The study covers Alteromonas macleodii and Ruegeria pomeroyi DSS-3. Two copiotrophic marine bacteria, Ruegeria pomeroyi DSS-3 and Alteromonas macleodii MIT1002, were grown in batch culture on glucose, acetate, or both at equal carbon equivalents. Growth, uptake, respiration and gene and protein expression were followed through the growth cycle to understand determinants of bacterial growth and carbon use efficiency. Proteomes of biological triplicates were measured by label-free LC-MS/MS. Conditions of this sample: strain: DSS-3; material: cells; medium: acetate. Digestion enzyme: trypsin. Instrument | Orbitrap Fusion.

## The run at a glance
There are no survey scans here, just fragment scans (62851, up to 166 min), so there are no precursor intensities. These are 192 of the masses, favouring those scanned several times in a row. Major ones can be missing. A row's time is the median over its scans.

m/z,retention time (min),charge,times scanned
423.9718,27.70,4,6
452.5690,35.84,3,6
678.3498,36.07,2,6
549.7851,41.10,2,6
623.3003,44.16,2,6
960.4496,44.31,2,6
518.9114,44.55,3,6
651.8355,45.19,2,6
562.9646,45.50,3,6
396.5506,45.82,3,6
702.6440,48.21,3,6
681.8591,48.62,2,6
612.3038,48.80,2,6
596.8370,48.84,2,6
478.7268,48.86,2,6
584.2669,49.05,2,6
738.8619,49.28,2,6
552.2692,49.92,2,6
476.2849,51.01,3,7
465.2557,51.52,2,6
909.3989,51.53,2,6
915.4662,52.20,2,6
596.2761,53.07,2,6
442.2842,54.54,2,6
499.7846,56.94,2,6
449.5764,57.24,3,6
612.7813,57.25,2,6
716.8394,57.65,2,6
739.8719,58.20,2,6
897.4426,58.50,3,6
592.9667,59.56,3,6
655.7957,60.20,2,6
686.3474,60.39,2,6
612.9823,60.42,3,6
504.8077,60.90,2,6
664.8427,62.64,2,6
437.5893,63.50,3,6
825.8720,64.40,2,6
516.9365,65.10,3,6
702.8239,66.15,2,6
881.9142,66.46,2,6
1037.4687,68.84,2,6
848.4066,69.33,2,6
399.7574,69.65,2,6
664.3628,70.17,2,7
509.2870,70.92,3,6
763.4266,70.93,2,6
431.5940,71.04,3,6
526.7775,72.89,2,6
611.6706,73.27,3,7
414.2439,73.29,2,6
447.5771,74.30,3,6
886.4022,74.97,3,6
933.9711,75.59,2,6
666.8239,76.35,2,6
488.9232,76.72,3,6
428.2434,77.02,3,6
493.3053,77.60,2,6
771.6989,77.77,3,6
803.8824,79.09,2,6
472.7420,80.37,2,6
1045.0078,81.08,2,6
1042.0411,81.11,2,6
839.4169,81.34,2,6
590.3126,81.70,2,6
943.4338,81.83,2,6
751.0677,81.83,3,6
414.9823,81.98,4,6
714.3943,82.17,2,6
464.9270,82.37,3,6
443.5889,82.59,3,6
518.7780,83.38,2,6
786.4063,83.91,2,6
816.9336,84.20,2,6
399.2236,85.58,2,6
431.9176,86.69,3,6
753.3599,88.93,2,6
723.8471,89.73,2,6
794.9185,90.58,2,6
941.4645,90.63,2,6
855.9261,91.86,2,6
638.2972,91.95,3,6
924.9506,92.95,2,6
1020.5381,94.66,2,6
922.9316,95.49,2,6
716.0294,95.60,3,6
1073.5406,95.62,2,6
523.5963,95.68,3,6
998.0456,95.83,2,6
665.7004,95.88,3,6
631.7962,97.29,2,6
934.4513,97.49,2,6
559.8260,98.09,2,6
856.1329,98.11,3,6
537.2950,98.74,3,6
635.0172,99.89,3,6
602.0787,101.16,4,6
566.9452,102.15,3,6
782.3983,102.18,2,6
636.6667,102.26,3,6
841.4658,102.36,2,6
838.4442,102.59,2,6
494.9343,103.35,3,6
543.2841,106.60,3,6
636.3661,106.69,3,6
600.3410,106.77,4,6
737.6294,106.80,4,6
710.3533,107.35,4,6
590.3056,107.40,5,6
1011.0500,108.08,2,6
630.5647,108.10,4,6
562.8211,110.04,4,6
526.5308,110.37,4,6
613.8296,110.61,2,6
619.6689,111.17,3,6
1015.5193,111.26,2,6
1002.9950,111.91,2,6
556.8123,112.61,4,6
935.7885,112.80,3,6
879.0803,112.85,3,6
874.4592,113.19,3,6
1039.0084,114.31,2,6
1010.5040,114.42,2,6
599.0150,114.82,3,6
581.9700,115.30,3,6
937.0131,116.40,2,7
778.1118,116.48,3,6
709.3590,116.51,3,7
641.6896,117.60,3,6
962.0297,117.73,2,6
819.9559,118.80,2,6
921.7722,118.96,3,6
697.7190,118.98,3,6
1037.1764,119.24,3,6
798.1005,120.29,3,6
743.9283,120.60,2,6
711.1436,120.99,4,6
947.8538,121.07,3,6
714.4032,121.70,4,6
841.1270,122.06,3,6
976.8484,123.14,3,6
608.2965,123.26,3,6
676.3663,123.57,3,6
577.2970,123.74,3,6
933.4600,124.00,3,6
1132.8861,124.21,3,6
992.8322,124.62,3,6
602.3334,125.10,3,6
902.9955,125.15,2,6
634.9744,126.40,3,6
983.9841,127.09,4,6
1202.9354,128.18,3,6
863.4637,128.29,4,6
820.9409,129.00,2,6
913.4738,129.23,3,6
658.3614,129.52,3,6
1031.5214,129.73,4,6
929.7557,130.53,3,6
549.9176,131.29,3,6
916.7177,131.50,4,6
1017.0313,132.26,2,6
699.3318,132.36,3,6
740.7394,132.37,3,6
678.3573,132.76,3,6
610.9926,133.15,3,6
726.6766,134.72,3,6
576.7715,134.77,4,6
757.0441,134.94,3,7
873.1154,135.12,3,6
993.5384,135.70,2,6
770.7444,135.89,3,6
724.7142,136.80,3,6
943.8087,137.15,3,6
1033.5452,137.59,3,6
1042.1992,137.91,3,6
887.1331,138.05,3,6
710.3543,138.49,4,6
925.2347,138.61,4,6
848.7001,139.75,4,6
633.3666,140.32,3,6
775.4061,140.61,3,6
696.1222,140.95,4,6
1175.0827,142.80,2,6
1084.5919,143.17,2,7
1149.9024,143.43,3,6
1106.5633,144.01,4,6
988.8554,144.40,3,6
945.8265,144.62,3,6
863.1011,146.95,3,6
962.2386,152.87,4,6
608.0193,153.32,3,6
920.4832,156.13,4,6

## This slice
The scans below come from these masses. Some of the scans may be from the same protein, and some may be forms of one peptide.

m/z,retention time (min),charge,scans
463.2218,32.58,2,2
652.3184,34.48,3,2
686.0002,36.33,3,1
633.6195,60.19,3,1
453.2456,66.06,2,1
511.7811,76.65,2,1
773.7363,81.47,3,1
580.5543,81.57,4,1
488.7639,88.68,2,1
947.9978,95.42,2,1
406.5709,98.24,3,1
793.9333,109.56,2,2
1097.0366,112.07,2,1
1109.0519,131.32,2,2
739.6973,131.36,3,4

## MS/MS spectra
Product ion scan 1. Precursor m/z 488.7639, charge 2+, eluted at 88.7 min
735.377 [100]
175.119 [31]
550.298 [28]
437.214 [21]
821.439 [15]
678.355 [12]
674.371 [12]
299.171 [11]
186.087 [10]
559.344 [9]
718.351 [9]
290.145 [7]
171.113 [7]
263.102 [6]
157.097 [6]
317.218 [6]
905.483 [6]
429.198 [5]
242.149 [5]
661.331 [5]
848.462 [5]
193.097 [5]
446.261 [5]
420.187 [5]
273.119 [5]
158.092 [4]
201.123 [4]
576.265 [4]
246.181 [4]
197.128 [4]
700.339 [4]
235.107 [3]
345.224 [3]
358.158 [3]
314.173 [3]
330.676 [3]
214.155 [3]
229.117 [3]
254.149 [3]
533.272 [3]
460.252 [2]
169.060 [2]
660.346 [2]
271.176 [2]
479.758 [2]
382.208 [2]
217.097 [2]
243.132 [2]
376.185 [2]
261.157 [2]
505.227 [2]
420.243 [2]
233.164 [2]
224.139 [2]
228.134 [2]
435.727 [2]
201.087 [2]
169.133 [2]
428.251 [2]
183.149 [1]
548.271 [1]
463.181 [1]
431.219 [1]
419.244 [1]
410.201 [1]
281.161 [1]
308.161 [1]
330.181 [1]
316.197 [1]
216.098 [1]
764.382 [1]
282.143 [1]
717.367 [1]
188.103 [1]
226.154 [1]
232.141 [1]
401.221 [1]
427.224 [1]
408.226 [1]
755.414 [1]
Peak assignments: y1-NH3 = 158.092, internal-GI = 171.113, y1 = 175.119, internal-GQ = 186.087, a3 = 214.155, b3-H2O = 224.139, internal-GIG = 228.134, internal-LF-CO = 233.164, internal-FD-CO = 235.107, b3 = 242.149, internal-LF = 261.157, internal-FD = 263.102, a4 = 271.176, y2-NH3 = 273.119, b4-H2O = 281.161, y2 = 290.145, b4 = 299.171, y5-H2O^2 = 330.676, internal-LFD = 376.185, b5-NH3 = 410.201, y3-NH3 = 420.187, y3 = 437.214, p-H2O^2 = 479.758, y4-NH3 = 533.272, y4 = 550.298, y5-H2O = 660.346, y5-NH3 = 661.331, y5 = 678.355, y6-H2O = 717.367, y6-NH3 = 718.351, y6 = 735.377, y7 = 848.462, y8 = 905.483
Candidate sequences:
* AGIGQLFDR: 0.99
Protein: aspartate transaminase (SPO2144, Q5LRI4)
Further peaks fit a co-eluting peptide: GVFDIEAVK [z=2] - b2 = 157.097, y2 = 246.181, y3 = 317.218, y4 = 446.261, y5 = 559.344, y6 = 674.371, y7 = 821.439

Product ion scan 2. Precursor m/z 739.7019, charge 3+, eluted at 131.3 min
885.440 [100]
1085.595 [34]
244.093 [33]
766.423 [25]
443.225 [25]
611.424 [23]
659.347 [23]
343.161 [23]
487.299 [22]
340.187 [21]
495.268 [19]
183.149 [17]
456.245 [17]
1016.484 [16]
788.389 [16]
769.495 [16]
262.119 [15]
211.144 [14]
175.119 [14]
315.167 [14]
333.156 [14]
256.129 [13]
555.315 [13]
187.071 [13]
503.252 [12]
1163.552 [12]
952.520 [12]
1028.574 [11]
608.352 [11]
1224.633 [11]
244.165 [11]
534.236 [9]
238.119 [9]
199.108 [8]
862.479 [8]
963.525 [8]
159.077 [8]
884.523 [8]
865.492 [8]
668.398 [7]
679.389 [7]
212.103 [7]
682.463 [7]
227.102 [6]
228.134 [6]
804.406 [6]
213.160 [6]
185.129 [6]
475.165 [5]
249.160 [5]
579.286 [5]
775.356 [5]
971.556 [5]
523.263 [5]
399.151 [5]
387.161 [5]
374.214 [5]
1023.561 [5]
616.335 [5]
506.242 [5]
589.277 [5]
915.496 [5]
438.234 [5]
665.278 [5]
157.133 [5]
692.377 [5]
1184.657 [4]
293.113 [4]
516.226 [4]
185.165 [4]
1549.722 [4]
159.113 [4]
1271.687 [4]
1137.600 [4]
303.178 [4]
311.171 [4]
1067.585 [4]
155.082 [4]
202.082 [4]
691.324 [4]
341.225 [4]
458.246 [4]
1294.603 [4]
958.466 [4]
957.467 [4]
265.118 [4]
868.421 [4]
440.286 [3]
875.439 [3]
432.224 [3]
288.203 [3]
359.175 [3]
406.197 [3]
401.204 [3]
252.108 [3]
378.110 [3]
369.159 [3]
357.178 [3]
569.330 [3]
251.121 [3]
Peak assignments: a2 = 159.077, y1 = 175.119, b2 = 187.071, internal-AGV = 228.134, internal-PGT-H2O = 238.119, b3 = 244.093, internal-PGT = 256.129, y3 = 303.178, a4 = 315.167, b4 = 343.161, internal-GDLA = 357.178, y4 = 374.214, internal-PEGD = 399.151, b5-H2O = 438.234, y9^2 = 443.225, b5 = 456.245, y5 = 487.299, internal-PGTMF = 534.236, b6 = 555.315, y7 = 659.347, internal-PGTMFM = 665.278, b7 = 668.398, y15^2 = 775.356, y8 = 788.389, y9-NH3 = 868.421, y9 = 885.440, y10 = 1016.484, y11 = 1163.552, y12 = 1294.603, y15 = 1549.722
Candidate sequences:
* DAGVLVLPGTMFMPEGDLAGAR: 0.90
Protein: aspartate transaminase (SPO2144, Q5LRI4)
Further peaks fit a co-eluting peptide: FNAVMAGLAASVGGSDSAPLLLR [z=3] - b2 = 262.119, y2 = 288.203, b3 = 333.156, b4 = 432.224, y5 = 611.424, y6 = 682.463, b7 = 691.324, y7 = 769.495, b8 = 804.406, b9 = 875.439, y8 = 884.523, y9 = 971.556, y10 = 1028.574, y11 = 1085.595, y12 = 1184.657, y13 = 1271.687

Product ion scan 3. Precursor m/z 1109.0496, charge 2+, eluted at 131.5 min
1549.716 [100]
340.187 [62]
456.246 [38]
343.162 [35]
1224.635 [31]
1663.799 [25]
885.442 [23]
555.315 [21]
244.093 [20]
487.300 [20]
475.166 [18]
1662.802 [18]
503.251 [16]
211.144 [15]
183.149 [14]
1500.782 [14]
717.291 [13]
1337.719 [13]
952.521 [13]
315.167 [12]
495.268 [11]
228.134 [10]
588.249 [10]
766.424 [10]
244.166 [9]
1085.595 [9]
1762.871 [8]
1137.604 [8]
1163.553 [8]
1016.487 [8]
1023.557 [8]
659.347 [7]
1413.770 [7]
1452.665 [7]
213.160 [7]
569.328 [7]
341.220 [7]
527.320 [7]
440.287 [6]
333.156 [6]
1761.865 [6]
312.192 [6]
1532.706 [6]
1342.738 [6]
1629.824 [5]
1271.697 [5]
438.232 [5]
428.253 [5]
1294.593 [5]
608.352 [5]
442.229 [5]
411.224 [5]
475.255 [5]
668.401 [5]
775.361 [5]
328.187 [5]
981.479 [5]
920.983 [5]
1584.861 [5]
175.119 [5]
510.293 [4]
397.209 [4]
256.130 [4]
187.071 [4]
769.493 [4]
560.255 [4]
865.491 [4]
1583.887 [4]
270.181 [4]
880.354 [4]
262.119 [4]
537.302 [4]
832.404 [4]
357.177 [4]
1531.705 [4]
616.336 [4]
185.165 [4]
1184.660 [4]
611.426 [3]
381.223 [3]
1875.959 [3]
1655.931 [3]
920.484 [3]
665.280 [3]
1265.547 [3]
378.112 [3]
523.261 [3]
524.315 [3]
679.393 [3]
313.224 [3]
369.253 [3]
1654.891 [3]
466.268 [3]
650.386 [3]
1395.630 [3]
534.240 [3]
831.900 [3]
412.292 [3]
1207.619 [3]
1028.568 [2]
The same neutral mass as scan 2, at another charge and at about the same time. Shared peaks include scan 2's y5, y7, y9, y10, y11, y12, y15 and y15^2.
Peak assignments: y1 = 175.119, b2 = 187.071, internal-AGV = 228.134, b3 = 244.093, internal-PGT = 256.130, internal-GVL = 270.181, a4 = 315.167, internal-AGVL = 341.220, b4 = 343.162, internal-GDLA = 357.177, internal-GVLV = 369.253, a5 = 428.253, b5-H2O = 438.232, b5 = 456.246, y5 = 487.300, a6 = 527.320, internal-PGTMF = 534.240, b6-H2O = 537.302, b6 = 555.315, b7-H2O = 650.386, y7 = 659.347, internal-PGTMFM = 665.280, b7 = 668.401, y15^2 = 775.361, y16^2 = 831.900, y16^2 13C = 832.404, y9 = 885.442, y10 = 1016.487, y11 = 1163.553, y12 = 1294.593, y13 = 1395.630, y14 = 1452.665, y15-H2O = 1531.705, y15-H2O 13C = 1532.706, y15 = 1549.716, y16 = 1662.802, y16 13C = 1663.799, y17 = 1761.865, y17 13C = 1762.871
Candidate sequences:
* DAGVLVLPGTMFMPEGDLAGAR: 0.99
Protein: aspartate transaminase (SPO2144, Q5LRI4)

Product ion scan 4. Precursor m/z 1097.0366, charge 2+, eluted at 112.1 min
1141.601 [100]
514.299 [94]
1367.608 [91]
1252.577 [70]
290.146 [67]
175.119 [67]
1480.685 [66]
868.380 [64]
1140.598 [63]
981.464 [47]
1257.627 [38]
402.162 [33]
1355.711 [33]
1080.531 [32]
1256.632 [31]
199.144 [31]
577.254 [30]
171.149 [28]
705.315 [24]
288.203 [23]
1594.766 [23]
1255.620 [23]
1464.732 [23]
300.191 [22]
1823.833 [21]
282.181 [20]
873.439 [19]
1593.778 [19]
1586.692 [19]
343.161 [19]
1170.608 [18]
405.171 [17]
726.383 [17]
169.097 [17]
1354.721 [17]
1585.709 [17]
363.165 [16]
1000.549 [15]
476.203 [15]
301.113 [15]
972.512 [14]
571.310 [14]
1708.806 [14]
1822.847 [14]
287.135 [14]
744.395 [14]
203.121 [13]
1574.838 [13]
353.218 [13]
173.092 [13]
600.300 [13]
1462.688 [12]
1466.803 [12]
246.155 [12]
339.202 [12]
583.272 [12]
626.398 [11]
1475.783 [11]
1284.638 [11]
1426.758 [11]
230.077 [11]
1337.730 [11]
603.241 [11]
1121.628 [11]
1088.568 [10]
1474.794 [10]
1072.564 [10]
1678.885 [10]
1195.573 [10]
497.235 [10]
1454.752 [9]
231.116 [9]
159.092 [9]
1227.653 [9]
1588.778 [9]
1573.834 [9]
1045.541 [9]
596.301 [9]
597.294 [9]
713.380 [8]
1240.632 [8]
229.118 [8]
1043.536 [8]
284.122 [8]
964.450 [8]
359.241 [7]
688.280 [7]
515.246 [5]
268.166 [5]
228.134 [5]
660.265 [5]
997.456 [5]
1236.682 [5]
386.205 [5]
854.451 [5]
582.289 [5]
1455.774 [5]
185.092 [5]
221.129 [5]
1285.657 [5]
Peak assignments: a2 = 171.149, internal-TA = 173.092, y1 = 175.119, b2 = 199.144, internal-DL = 229.118, internal-ND = 230.077, b3-H2O = 282.181, internal-TAN = 287.135, y2 = 290.146, b3 = 300.191, internal-AND = 301.113, internal-NDL = 343.161, b4-H2O = 353.218, internal-VTAN = 386.205, internal-TAND = 402.162, y3 = 405.171, y5 = 577.254, b6-H2O = 582.289, b6-NH3 = 583.272, b6 = 600.300, y6-NH3 = 688.280, y6 = 705.315, b7 = 713.380, y7 = 868.380, y8 = 981.464, y9 = 1080.531, y11 = 1252.577, y12 = 1367.608, y13-H2O = 1462.688, y13 = 1480.685, y14 = 1593.778, y15 = 1708.806, y16 = 1822.847
Candidate sequences:
* VVTANDLLDGDVIYQTADDR: 0.99
Protein: Sulfite reductase (SPO2633, Q5LQ63)
Further peaks fit a co-eluting peptide: TFNIAGLHTGQVIIPDPELR [z=2] - y2 = 288.203, b3 = 363.165, y4 = 514.299, y6 = 726.383, b8 = 854.451, y13 = 1474.794

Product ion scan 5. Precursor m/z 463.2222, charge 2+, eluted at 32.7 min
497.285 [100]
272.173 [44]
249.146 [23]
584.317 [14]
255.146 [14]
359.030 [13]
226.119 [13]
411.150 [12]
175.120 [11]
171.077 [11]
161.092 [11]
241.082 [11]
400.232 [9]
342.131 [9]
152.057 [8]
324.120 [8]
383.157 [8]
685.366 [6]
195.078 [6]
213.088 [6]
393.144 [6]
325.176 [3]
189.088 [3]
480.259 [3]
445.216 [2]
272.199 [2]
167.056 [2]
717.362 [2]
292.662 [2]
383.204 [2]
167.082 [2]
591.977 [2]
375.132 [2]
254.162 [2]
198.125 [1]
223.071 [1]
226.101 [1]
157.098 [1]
Peak assignments: internal-TS-CO = 161.092, internal-TS-H2O = 171.077, y1 = 175.120, internal-TS = 189.088, internal-PQ-CO = 198.125, a2 = 213.088, b2-H2O = 223.071, internal-PQ = 226.119, b2 = 241.082, y4^2 = 249.146, y2-H2O = 254.162, y2-NH3 = 255.146, y2 = 272.173, y5^2 = 292.662, b3-H2O = 324.120, b3 = 342.131, y3-NH3 = 383.204, y3 = 400.232, b4-H2O = 411.150, y4-NH3 = 480.259, y4 = 497.285, y5 = 584.317, y6 = 685.366
Candidate sequences:
* (-17.03)-QETSPQPR: 0.99
Protein: Sulfite reductase (SPO2633, Q5LQ63)

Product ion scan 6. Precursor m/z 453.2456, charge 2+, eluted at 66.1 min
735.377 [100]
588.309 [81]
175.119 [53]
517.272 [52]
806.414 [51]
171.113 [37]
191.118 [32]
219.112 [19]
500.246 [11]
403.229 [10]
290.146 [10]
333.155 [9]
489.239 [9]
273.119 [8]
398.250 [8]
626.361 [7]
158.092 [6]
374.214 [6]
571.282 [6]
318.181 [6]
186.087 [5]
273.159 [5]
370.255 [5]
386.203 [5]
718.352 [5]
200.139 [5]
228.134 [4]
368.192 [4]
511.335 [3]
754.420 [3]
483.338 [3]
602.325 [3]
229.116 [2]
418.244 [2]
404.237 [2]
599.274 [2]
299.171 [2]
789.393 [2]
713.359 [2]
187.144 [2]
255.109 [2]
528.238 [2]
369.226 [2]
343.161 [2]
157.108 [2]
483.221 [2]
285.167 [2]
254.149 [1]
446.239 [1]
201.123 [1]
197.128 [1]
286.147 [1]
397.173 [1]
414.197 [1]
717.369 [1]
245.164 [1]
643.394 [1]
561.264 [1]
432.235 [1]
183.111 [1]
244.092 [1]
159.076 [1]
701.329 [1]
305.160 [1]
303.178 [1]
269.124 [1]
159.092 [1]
Peak assignments: y1-H2O = 157.108, y1-NH3 = 158.092, b2 = 171.113, y1 = 175.119, internal-AN = 186.087, internal-AF-CO = 191.118, internal-NL-CO = 200.139, internal-LD-CO = 201.123, internal-AF = 219.112, internal-NL = 228.134, internal-LD = 229.116, y2-NH3 = 273.119, y5-NH3^2 = 286.147, y2 = 290.146, internal-ANL = 299.171, b3 = 318.181, internal-FAN = 333.155, internal-NLD = 343.161, y6^2 = 368.192, y3-NH3 = 386.203, y3 = 403.229, internal-ANLD = 414.197, internal-FANL = 446.239, y4-NH3 = 500.246, y4 = 517.272, y5-NH3 = 571.282, y5 = 588.309, b7-H2O = 713.359, y6-H2O = 717.369, y6-NH3 = 718.352, y6 = 735.377, y7-NH3 = 789.393, y7 = 806.414
Candidate sequences:
* VAFANLDR: 0.99
Protein: aspartate transaminase (SPO2144, Q5LRI4)
Further peaks fit a co-eluting peptide: RAGIIDQIDAQR [z=3] - b3 = 285.167, y2 = 303.178, y3 = 374.214, b4 = 398.250, y4 = 489.239, b5 = 511.335, y5 = 602.325, b6 = 626.361, b7 = 754.420

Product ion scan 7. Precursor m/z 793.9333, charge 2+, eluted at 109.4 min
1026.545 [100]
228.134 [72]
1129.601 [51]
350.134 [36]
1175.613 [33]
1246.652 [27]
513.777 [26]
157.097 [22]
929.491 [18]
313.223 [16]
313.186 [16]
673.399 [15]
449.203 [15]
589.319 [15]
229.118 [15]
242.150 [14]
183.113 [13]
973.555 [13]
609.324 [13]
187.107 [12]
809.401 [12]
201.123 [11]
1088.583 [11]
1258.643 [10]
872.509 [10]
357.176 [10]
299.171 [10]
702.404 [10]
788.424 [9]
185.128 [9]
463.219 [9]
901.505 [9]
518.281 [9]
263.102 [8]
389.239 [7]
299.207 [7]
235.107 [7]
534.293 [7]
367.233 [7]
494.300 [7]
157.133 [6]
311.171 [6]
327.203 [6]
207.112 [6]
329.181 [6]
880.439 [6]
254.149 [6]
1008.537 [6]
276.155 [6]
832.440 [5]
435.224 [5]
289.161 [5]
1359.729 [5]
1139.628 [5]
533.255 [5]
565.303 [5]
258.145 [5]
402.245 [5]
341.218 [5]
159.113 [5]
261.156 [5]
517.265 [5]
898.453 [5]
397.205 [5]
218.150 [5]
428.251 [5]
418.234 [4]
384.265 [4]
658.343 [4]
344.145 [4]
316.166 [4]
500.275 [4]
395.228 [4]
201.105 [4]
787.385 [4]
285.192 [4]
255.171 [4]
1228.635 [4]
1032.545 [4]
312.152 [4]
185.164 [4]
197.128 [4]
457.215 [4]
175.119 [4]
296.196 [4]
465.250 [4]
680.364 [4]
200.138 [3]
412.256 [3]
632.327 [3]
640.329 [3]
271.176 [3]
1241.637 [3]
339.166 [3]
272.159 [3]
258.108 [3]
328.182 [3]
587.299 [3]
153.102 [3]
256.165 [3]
Peak assignments: b2 = 157.097, a3 = 200.138, b3 = 228.134, internal-GAL = 242.150, internal-LAS-H2O = 254.149, internal-ALA = 256.165, y2-H2O = 258.145, internal-LAS = 272.159, y2 = 276.155, internal-GALA = 313.186, a4 = 313.223, b4 = 341.218, y3 = 389.239, b5 = 412.256, y4-H2O = 500.275, y4 = 518.281, y5 = 589.319, y6 = 702.404, y8 = 872.509, y9 = 973.555, y10 = 1088.583, y11 = 1175.613, y12-H2O = 1228.635, y12 = 1246.652, y13 = 1359.729
Candidate sequences:
* VGALASDTGLLAEIEK: 0.99
Protein: aspartate transaminase (SPO2144, Q5LRI4)
Further peaks fit a co-eluting peptide: VSFDLPPSLVDAEAK [z=2] - b2 = 187.107, y2 = 218.150, b4 = 449.203, y5 = 533.255, y6 = 632.327, y8 = 832.440, y9 = 929.491, y10 = 1026.545, y11 = 1139.628, b12 = 1241.637

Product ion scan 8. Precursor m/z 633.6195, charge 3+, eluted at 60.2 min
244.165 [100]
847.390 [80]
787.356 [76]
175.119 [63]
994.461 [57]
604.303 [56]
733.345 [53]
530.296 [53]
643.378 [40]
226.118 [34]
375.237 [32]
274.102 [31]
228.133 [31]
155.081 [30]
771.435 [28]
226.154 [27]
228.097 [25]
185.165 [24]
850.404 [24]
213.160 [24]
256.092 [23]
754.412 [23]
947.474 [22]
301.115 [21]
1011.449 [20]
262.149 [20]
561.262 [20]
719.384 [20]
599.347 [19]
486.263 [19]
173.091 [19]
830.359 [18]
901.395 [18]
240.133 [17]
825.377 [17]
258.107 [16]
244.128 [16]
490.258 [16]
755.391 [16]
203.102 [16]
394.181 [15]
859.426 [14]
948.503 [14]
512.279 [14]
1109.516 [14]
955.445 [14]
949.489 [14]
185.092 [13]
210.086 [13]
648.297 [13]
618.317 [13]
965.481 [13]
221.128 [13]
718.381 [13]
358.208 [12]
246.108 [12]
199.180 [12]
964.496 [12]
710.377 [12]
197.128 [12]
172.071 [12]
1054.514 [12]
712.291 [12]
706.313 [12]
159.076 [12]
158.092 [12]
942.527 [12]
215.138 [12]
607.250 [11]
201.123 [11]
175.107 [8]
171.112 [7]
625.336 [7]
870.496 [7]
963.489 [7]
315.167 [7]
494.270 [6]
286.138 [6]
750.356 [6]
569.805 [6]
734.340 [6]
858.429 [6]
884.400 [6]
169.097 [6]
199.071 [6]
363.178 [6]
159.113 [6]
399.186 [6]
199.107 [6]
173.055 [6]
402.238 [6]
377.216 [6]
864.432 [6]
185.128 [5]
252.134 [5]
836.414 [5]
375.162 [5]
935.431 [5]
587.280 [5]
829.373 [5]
Peak assignments: no assignments
Candidate sequences: not identified
A peptide near this m/z would explain some peaks: DGTFNENDLSR [z=2] - b2 = 173.055, y1 = 175.119, y2 = 262.149, b3 = 274.102, y3 = 375.237, y5 = 604.303, y6 = 733.345, y7 = 847.390, y8 = 994.461

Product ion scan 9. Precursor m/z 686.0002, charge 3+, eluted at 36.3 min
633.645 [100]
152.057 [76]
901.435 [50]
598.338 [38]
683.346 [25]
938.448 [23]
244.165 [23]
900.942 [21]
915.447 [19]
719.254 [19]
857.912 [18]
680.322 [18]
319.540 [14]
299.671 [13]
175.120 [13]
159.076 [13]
Peak assignments: b2 = 159.076, y5^2 = 299.671, y5 = 598.338, p-NH3^3 = 680.322, y12^2 = 683.346, y16^2 = 900.942, y8 = 915.447
Candidate sequences:
* TGPSNYAHGKQETSPQPRT: 0.90
Protein: Sulfite reductase (SPO2633, Q5LQ63)

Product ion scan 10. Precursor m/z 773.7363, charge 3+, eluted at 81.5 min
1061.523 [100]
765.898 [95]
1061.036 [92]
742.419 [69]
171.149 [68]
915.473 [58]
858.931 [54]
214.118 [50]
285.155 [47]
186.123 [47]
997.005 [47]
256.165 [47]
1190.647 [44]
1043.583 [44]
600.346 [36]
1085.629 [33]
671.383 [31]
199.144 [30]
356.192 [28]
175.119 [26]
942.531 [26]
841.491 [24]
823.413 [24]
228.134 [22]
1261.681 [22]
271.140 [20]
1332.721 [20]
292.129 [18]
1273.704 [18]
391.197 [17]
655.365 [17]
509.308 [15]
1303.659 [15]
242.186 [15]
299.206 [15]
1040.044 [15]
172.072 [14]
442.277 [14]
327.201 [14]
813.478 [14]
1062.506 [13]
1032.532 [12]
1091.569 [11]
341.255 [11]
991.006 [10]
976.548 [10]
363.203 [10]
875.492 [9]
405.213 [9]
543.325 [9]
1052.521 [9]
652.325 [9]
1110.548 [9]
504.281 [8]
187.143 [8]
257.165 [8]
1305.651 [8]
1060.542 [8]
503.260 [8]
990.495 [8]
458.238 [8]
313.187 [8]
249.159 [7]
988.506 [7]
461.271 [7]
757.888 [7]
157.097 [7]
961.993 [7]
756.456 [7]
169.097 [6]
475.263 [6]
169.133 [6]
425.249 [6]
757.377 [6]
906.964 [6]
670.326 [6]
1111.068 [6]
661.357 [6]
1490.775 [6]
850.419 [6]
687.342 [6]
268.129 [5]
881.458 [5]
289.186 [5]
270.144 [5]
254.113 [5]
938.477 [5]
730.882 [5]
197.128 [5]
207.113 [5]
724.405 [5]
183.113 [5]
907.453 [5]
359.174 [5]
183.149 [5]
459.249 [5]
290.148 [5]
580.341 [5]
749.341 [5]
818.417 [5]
Peak assignments: a2 = 171.149, y1 = 175.119, b2 = 199.144, internal-VGA = 228.134, b3 = 256.165, internal-GAY = 292.129, a4 = 299.206, b4 = 327.201, internal-VGAY = 391.197, internal-GAYL = 405.213, y3 = 459.249, y12^2 = 652.325, y5 = 655.365, y14-NH3^2 = 757.377, y14^2 = 765.898, y15^2 = 823.413, y16-NH3^2 = 850.419, y16^2 = 858.931, y7 = 881.458, y17-NH3^2 = 906.964, y17^2 = 915.473, y8 = 938.477, y18-NH3^2 = 988.506, b20-H2O^2 = 990.495, b20-NH3^2 = 991.006, y18^2 = 997.005, y19^2 = 1032.532, y9 = 1052.521, y20^2 = 1061.036, y21^2 = 1110.548, y12 = 1303.659
Candidate sequences:
* VVGAYLADARPGPNGPEPVHFR: 0.99
Protein: Sulfite reductase (SPO2633, Q5LQ63)
Further peaks fit a co-eluting peptide: NVAAFTTVAAGTPVAR [z=2] - b2 = 214.118, b3 = 285.155, b4 = 356.192, y4 = 442.277, b5 = 503.260, y5 = 543.325, y6 = 600.346, y7 = 671.383, y8 = 742.419, y9 = 841.491, y10 = 942.531, y11 = 1043.583, y12 = 1190.647, y13 = 1261.681, y14 = 1332.721

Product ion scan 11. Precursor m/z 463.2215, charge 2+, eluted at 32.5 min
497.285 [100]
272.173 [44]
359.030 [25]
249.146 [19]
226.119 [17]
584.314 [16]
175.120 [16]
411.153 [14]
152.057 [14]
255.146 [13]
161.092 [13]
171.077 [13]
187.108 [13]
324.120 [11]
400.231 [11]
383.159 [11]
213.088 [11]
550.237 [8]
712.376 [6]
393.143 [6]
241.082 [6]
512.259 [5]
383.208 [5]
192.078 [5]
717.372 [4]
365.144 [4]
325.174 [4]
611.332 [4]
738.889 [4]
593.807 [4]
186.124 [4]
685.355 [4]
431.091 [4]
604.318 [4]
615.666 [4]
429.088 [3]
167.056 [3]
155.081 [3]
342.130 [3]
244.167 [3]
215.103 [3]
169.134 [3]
The same precursor as scan 5 and at about the same time. Recurring here: scan 5's b3, y1, y2, y3, y4, y4^2, y5 and y6.
Peak assignments: y1 = 175.120, a2 = 213.088, internal-PQ = 226.119, b2 = 241.082, y4^2 = 249.146, y2-NH3 = 255.146, y2 = 272.173, b3-H2O = 324.120, b3 = 342.130, y3-NH3 = 383.208, y3 = 400.231, b4-H2O = 411.153, y4 = 497.285, y5 = 584.314, y6 = 685.355
Candidate sequences:
* (-17.03)-QETSPQPR: 0.99
Protein: Sulfite reductase (SPO2633, Q5LQ63)

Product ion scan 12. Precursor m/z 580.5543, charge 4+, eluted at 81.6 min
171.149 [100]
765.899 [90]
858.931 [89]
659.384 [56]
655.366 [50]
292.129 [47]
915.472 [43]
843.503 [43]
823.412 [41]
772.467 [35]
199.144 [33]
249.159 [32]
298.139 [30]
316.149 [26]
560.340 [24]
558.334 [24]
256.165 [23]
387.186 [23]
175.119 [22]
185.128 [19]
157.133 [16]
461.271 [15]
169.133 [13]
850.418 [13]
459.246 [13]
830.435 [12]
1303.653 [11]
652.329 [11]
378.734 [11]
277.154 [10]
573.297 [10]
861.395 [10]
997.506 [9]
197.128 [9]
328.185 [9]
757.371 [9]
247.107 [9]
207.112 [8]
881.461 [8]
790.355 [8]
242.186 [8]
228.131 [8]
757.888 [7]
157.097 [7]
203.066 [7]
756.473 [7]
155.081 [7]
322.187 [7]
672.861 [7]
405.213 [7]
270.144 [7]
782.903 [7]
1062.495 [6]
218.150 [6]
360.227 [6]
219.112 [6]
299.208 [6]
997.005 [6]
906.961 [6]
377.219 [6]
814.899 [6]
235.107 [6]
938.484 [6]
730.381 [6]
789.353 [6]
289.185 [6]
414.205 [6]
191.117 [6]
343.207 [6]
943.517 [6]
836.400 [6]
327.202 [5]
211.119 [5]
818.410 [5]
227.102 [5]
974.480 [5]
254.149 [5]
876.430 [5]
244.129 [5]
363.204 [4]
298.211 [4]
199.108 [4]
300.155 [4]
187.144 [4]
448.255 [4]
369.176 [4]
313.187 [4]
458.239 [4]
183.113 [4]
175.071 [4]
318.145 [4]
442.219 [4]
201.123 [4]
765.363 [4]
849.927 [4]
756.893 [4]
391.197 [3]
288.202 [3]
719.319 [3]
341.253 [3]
The same neutral mass as scan 10, at another charge and at about the same time. Shared peaks include scan 10's y8, y12, y12^2, y14^2, y15^2, y16^2, y17^2 and y18^2.
Peak assignments: internal-PG = 155.081, internal-VG = 157.097, internal-LA-CO = 157.133, internal-PV-CO = 169.133, a2 = 171.149, y1 = 175.119, internal-LA = 185.128, internal-PV = 197.128, internal-PE-CO = 199.108, b2 = 199.144, internal-AY-CO = 207.112, internal-PE = 227.102, internal-AY = 235.107, internal-YL-CO = 249.159, b3 = 256.165, internal-YL = 277.154, internal-GAY = 292.129, a4 = 299.208, internal-LAD = 300.155, y2 = 322.187, b4 = 327.202, y5^2 = 328.185, internal-VGAY = 391.197, internal-GAYL = 405.213, y3-NH3 = 442.219, y3 = 459.246, y12^2 = 652.329, y5 = 655.366, y13^2 = 730.381, y14-H2O^2 = 756.893, y14^2 = 765.899, y15-NH3^2 = 814.899, y15^2 = 823.412, y16-H2O^2 = 849.927, y16-NH3^2 = 850.418, y16^2 = 858.931, y7 = 881.461, y17-NH3^2 = 906.961, y17^2 = 915.472, y8 = 938.484, y18^2 = 997.005, y18^2 13C = 997.506, y12 = 1303.653
Candidate sequences:
* VVGAYLADARPGPNGPEPVHFR: 0.99
Protein: Sulfite reductase (SPO2633, Q5LQ63)
Further peaks fit a co-eluting peptide: DSIAITGNVLR [z=2] - b2 = 203.066, y2 = 288.202, b3 = 316.149, b4 = 387.186, y5 = 558.334, y6 = 659.384, y7 = 772.467, y8 = 843.503

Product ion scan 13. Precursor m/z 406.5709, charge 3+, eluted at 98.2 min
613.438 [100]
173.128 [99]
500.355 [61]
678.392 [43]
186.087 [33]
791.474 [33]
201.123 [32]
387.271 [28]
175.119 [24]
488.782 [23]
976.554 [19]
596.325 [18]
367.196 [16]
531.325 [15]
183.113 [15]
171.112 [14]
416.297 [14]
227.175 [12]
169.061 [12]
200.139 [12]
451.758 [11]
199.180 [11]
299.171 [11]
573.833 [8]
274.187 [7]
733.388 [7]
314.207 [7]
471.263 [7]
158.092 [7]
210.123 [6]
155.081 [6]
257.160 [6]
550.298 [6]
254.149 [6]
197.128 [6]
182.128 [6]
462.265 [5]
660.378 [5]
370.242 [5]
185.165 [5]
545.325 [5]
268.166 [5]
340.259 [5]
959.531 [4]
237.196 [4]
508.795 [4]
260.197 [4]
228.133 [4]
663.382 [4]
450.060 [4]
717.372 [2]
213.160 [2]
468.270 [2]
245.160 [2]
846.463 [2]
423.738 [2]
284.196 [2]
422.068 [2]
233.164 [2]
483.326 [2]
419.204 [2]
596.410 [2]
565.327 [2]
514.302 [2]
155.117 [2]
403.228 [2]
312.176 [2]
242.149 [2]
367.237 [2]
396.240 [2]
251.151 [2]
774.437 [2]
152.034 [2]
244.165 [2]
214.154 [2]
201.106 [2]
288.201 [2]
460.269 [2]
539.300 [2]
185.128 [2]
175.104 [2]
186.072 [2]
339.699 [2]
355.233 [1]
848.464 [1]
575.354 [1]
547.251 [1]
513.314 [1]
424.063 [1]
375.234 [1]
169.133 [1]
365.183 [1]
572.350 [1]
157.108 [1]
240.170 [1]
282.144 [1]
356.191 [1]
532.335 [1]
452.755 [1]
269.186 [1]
Relative to scan 1, the neutral mass is about 241.18 Da heavier. Recurring here: that scan's b3 and b4. Moved by the same mass: that scan's y1 to 416.297 (y3 here), y2 to 531.325 (y4 here), y3 to 678.392 (y5 here), y4 to 791.474 (y6 here), y6 to 976.554 (y8 here).
Peak assignments: y3-NH3^2 = 200.139, a3 = 214.154, internal-GIG = 228.133, b3 = 242.149, y4-H2O^2 = 257.160, y2 = 260.197, b4 = 299.171, y5^2 = 339.699, internal-GIGQ = 356.191, y6^2 = 396.240, y3 = 416.297, internal-FDR = 419.204, y7-NH3^2 = 451.758, y7^2 = 460.269, y8^2 = 488.782, y4-H2O = 513.314, y4-NH3 = 514.302, y4 = 531.325, y9^2 = 545.325, y10^2 = 573.833, y5-H2O = 660.378, y5 = 678.392, y6 = 791.474, y8-NH3 = 959.531, y8 = 976.554
Candidate sequences:
* AGIGQLFDRLK: 0.99
Protein: aspartate transaminase (SPO2144, Q5LRI4)
Further peaks fit a co-eluting peptide: SLLLLVR [z=2] - y1 = 175.119, b2 = 201.123, y2 = 274.187, b3 = 314.207, y3 = 387.271, y4 = 500.355, y5 = 613.438

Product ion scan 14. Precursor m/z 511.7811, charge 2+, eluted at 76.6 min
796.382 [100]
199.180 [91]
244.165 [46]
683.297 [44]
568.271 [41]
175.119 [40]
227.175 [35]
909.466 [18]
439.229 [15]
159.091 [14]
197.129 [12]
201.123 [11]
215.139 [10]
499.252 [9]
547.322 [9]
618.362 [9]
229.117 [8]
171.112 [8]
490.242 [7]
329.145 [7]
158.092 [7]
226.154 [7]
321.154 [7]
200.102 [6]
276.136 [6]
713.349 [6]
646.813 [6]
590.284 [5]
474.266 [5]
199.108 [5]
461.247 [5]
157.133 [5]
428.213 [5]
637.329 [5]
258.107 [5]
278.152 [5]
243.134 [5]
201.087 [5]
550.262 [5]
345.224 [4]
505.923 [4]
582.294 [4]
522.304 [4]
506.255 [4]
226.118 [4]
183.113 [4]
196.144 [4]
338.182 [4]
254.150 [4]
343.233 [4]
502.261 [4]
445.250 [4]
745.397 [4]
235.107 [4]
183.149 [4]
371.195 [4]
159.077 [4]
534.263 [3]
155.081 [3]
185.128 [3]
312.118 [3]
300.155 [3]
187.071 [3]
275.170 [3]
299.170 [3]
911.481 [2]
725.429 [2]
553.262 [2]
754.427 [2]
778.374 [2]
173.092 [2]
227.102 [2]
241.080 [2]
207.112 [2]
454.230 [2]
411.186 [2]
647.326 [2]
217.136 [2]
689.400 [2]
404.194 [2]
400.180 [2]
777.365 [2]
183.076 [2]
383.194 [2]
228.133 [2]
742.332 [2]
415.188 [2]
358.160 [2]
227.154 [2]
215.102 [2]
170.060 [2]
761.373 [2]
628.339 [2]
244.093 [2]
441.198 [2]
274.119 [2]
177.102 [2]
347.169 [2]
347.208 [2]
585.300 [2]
Peak assignments: y1-NH3 = 158.092, y1 = 175.119, a2 = 199.180, internal-LD-CO = 201.123, b2 = 227.175, internal-LD = 229.117, y2-NH3 = 321.154, y2 = 338.182, internal-LDE = 358.160, y3 = 439.229, y4-H2O = 550.262, y4 = 568.271, y5 = 683.297, y6-H2O = 778.374, y6 = 796.382, y7 = 909.466
Candidate sequences:
* LLLDETYR: 0.99
Protein: aspartate transaminase (SPO2144, Q5LRI4)
Further peaks fit a co-eluting peptide: VAQEAVDAGAAGFVPK [z=3] - b2 = 171.112, y2 = 244.165, b3 = 299.170, y3 = 343.233, b4 = 428.213, b5 = 499.252, y5 = 547.322, y6 = 618.362, y7 = 689.400, b7 = 713.349

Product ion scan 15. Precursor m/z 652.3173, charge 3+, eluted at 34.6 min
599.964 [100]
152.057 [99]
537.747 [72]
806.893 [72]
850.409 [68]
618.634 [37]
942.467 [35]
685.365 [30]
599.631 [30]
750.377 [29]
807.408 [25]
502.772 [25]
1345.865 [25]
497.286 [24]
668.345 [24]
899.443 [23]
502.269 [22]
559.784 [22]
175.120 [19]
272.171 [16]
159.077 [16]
Against scan 9, this peptide measures about 101.05 Da lighter. The peaks in common include scan 9's b2. Moved by the same mass, divided by the ion's charge: that scan's y5 to 497.286 (y4 here), y16^2 to 850.409 (y15^2 here).
Peak assignments: b2 = 159.077, y1 = 175.120, y2 = 272.171, y4 = 497.286, y16^3 = 599.631, y17^3 = 618.634, y12^2 = 668.345, y6 = 685.365, y14^2 = 806.893, y15^2 = 850.409, y8 = 942.467
Candidate sequences:
* TGPSNYAHGKQETSPQPR: 0.99
Protein: Sulfite reductase (SPO2633, Q5LQ63)

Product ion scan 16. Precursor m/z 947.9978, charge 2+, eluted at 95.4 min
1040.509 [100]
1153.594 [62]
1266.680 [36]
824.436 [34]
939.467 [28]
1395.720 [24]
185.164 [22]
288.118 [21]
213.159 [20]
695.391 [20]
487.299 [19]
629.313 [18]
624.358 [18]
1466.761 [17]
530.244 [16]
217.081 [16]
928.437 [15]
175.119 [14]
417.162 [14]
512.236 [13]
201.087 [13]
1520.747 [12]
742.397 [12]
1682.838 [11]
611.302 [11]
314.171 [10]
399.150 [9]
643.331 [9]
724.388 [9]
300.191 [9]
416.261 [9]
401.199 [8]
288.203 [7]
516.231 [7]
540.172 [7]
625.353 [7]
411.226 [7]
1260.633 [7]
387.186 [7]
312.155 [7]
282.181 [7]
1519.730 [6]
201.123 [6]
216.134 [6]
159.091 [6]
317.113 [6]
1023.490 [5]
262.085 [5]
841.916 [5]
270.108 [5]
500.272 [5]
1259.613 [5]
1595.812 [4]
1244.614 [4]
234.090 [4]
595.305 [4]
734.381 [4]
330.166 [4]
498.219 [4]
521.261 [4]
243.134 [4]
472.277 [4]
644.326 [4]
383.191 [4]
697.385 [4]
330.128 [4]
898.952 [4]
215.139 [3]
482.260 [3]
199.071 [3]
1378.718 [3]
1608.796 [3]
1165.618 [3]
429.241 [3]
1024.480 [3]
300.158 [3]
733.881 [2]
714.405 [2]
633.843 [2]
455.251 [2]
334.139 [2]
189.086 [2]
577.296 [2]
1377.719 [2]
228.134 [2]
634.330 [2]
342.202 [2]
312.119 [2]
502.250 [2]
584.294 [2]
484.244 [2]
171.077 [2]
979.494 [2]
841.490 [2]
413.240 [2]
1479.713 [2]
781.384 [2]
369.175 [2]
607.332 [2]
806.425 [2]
Peak assignments: y1 = 175.119, a2 = 185.164, internal-SE-CO = 189.086, internal-SE-H2O = 199.071, internal-EA = 201.087, internal-LS = 201.123, b2 = 213.159, internal-IT = 215.139, internal-SE = 217.081, internal-EL = 243.134, internal-SEA-H2O = 270.108, b3-H2O = 282.181, internal-SEA = 288.118, y2 = 288.203, b3 = 300.191, internal-EAE-H2O = 312.119, internal-LSE-H2O = 312.155, internal-AEL = 314.171, internal-EAE = 330.128, internal-LSE = 330.166, internal-LSEA = 401.199, b4-H2O = 411.226, y3 = 416.261, internal-SEAE = 417.162, a5 = 472.277, b5-H2O = 482.260, y4 = 487.299, b5 = 500.272, y10^2 = 577.296, y5-NH3 = 607.332, b6-H2O = 611.302, y5 = 624.358, b6 = 629.313, y11^2 = 633.843, y6 = 695.391, a7 = 714.405, b7-H2O = 724.388, y13^2 = 733.881, b7 = 742.397, y7-H2O = 806.425, y7 = 824.436, y15^2 = 841.916, y8 = 939.467, y9-NH3 = 1023.490, y9 = 1040.509, y10 = 1153.594, y11 = 1266.680, y12-H2O = 1377.719, y12-H2O 13C = 1378.718, y12 = 1395.720, y13 = 1466.761, y14 = 1595.812, y15 = 1682.838
Candidate sequences:
* VLSEAELITDEAHAQLR: 0.99
Protein: Sulfite reductase (SPO2633, Q5LQ63)

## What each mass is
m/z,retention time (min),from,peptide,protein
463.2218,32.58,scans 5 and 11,(-17.03)-QETSPQPR,Sulfite reductase (Q5LQ63)
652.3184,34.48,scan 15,TGPSNYAHGKQETSPQPR,Sulfite reductase (Q5LQ63)
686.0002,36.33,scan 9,TGPSNYAHGKQETSPQPRT,Sulfite reductase (Q5LQ63)
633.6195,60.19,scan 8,unassigned,-
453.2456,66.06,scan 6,VAFANLDR,aspartate transaminase (Q5LRI4)
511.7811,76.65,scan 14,LLLDETYR,aspartate transaminase (Q5LRI4)
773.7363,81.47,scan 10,VVGAYLADARPGPNGPEPVHFR,Sulfite reductase (Q5LQ63)
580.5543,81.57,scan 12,VVGAYLADARPGPNGPEPVHFR,Sulfite reductase (Q5LQ63)
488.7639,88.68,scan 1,AGIGQLFDR,aspartate transaminase (Q5LRI4)
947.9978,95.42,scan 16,VLSEAELITDEAHAQLR,Sulfite reductase (Q5LQ63)
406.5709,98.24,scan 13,AGIGQLFDRLK,aspartate transaminase (Q5LRI4)
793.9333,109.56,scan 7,VGALASDTGLLAEIEK,aspartate transaminase (Q5LRI4)
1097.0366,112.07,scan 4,VVTANDLLDGDVIYQTADDR,Sulfite reductase (Q5LQ63)
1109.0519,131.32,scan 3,DAGVLVLPGTMFMPEGDLAGAR,aspartate transaminase (Q5LRI4)
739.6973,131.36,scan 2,DAGVLVLPGTMFMPEGDLAGAR,aspartate transaminase (Q5LRI4)

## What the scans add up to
- Scans 1, 2, 3, 6, 7, 13 and 14: 6 peptides of aspartate transaminase (SPO2144, Q5LRI4). These scans cover residues 199-206, 245-260, 344-365 and 369-387 of its 391 residues.
- Scans 4, 5, 9, 10, 11, 12, 15 and 16: 6 peptides of Sulfite reductase (SPO2633, Q5LQ63). These scans cover residues 9-28, 32-48, 59-80 and 86-104 of its 104 residues.